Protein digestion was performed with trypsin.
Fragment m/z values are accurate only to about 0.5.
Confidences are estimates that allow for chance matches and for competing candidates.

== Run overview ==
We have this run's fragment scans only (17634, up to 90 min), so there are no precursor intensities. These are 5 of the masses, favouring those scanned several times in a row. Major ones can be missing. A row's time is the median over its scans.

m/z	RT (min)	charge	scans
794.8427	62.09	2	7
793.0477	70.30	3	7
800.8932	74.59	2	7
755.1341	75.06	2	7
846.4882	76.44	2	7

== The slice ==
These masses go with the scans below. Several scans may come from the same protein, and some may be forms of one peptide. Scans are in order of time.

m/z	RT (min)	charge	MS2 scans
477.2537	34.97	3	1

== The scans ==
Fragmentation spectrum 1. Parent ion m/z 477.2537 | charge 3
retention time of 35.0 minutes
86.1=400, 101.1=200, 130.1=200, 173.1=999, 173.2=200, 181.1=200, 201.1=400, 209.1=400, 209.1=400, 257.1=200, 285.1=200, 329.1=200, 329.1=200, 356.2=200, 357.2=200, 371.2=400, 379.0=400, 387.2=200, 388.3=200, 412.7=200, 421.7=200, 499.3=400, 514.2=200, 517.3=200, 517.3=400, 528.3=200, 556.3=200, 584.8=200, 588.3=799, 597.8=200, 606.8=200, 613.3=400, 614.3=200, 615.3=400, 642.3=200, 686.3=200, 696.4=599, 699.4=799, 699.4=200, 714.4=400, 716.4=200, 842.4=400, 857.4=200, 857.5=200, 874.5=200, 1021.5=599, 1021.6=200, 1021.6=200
Sequences that fit:
- ESTGGLGAGGIPDIGK via the M+1 peak [favoured]
Assignments: {"86.1": "Imm-L/I", "130.1": "y1-17", "379.0": "y8^2", "499.3": "y11^2 or b12^2", "517.3": "a6", "556.3": "y13^2", "597.8": "y14-18^2", "606.8": "y14^2", "613.3": "b14^2", "642.3": "y6", "699.4": "y7"}

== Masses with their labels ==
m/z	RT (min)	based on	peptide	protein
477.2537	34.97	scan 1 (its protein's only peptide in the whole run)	ESTGGLGAGGIPDIGK via the M+1 peak (uncertain)	ftsZ, if the peptide is right (rests on one peptide)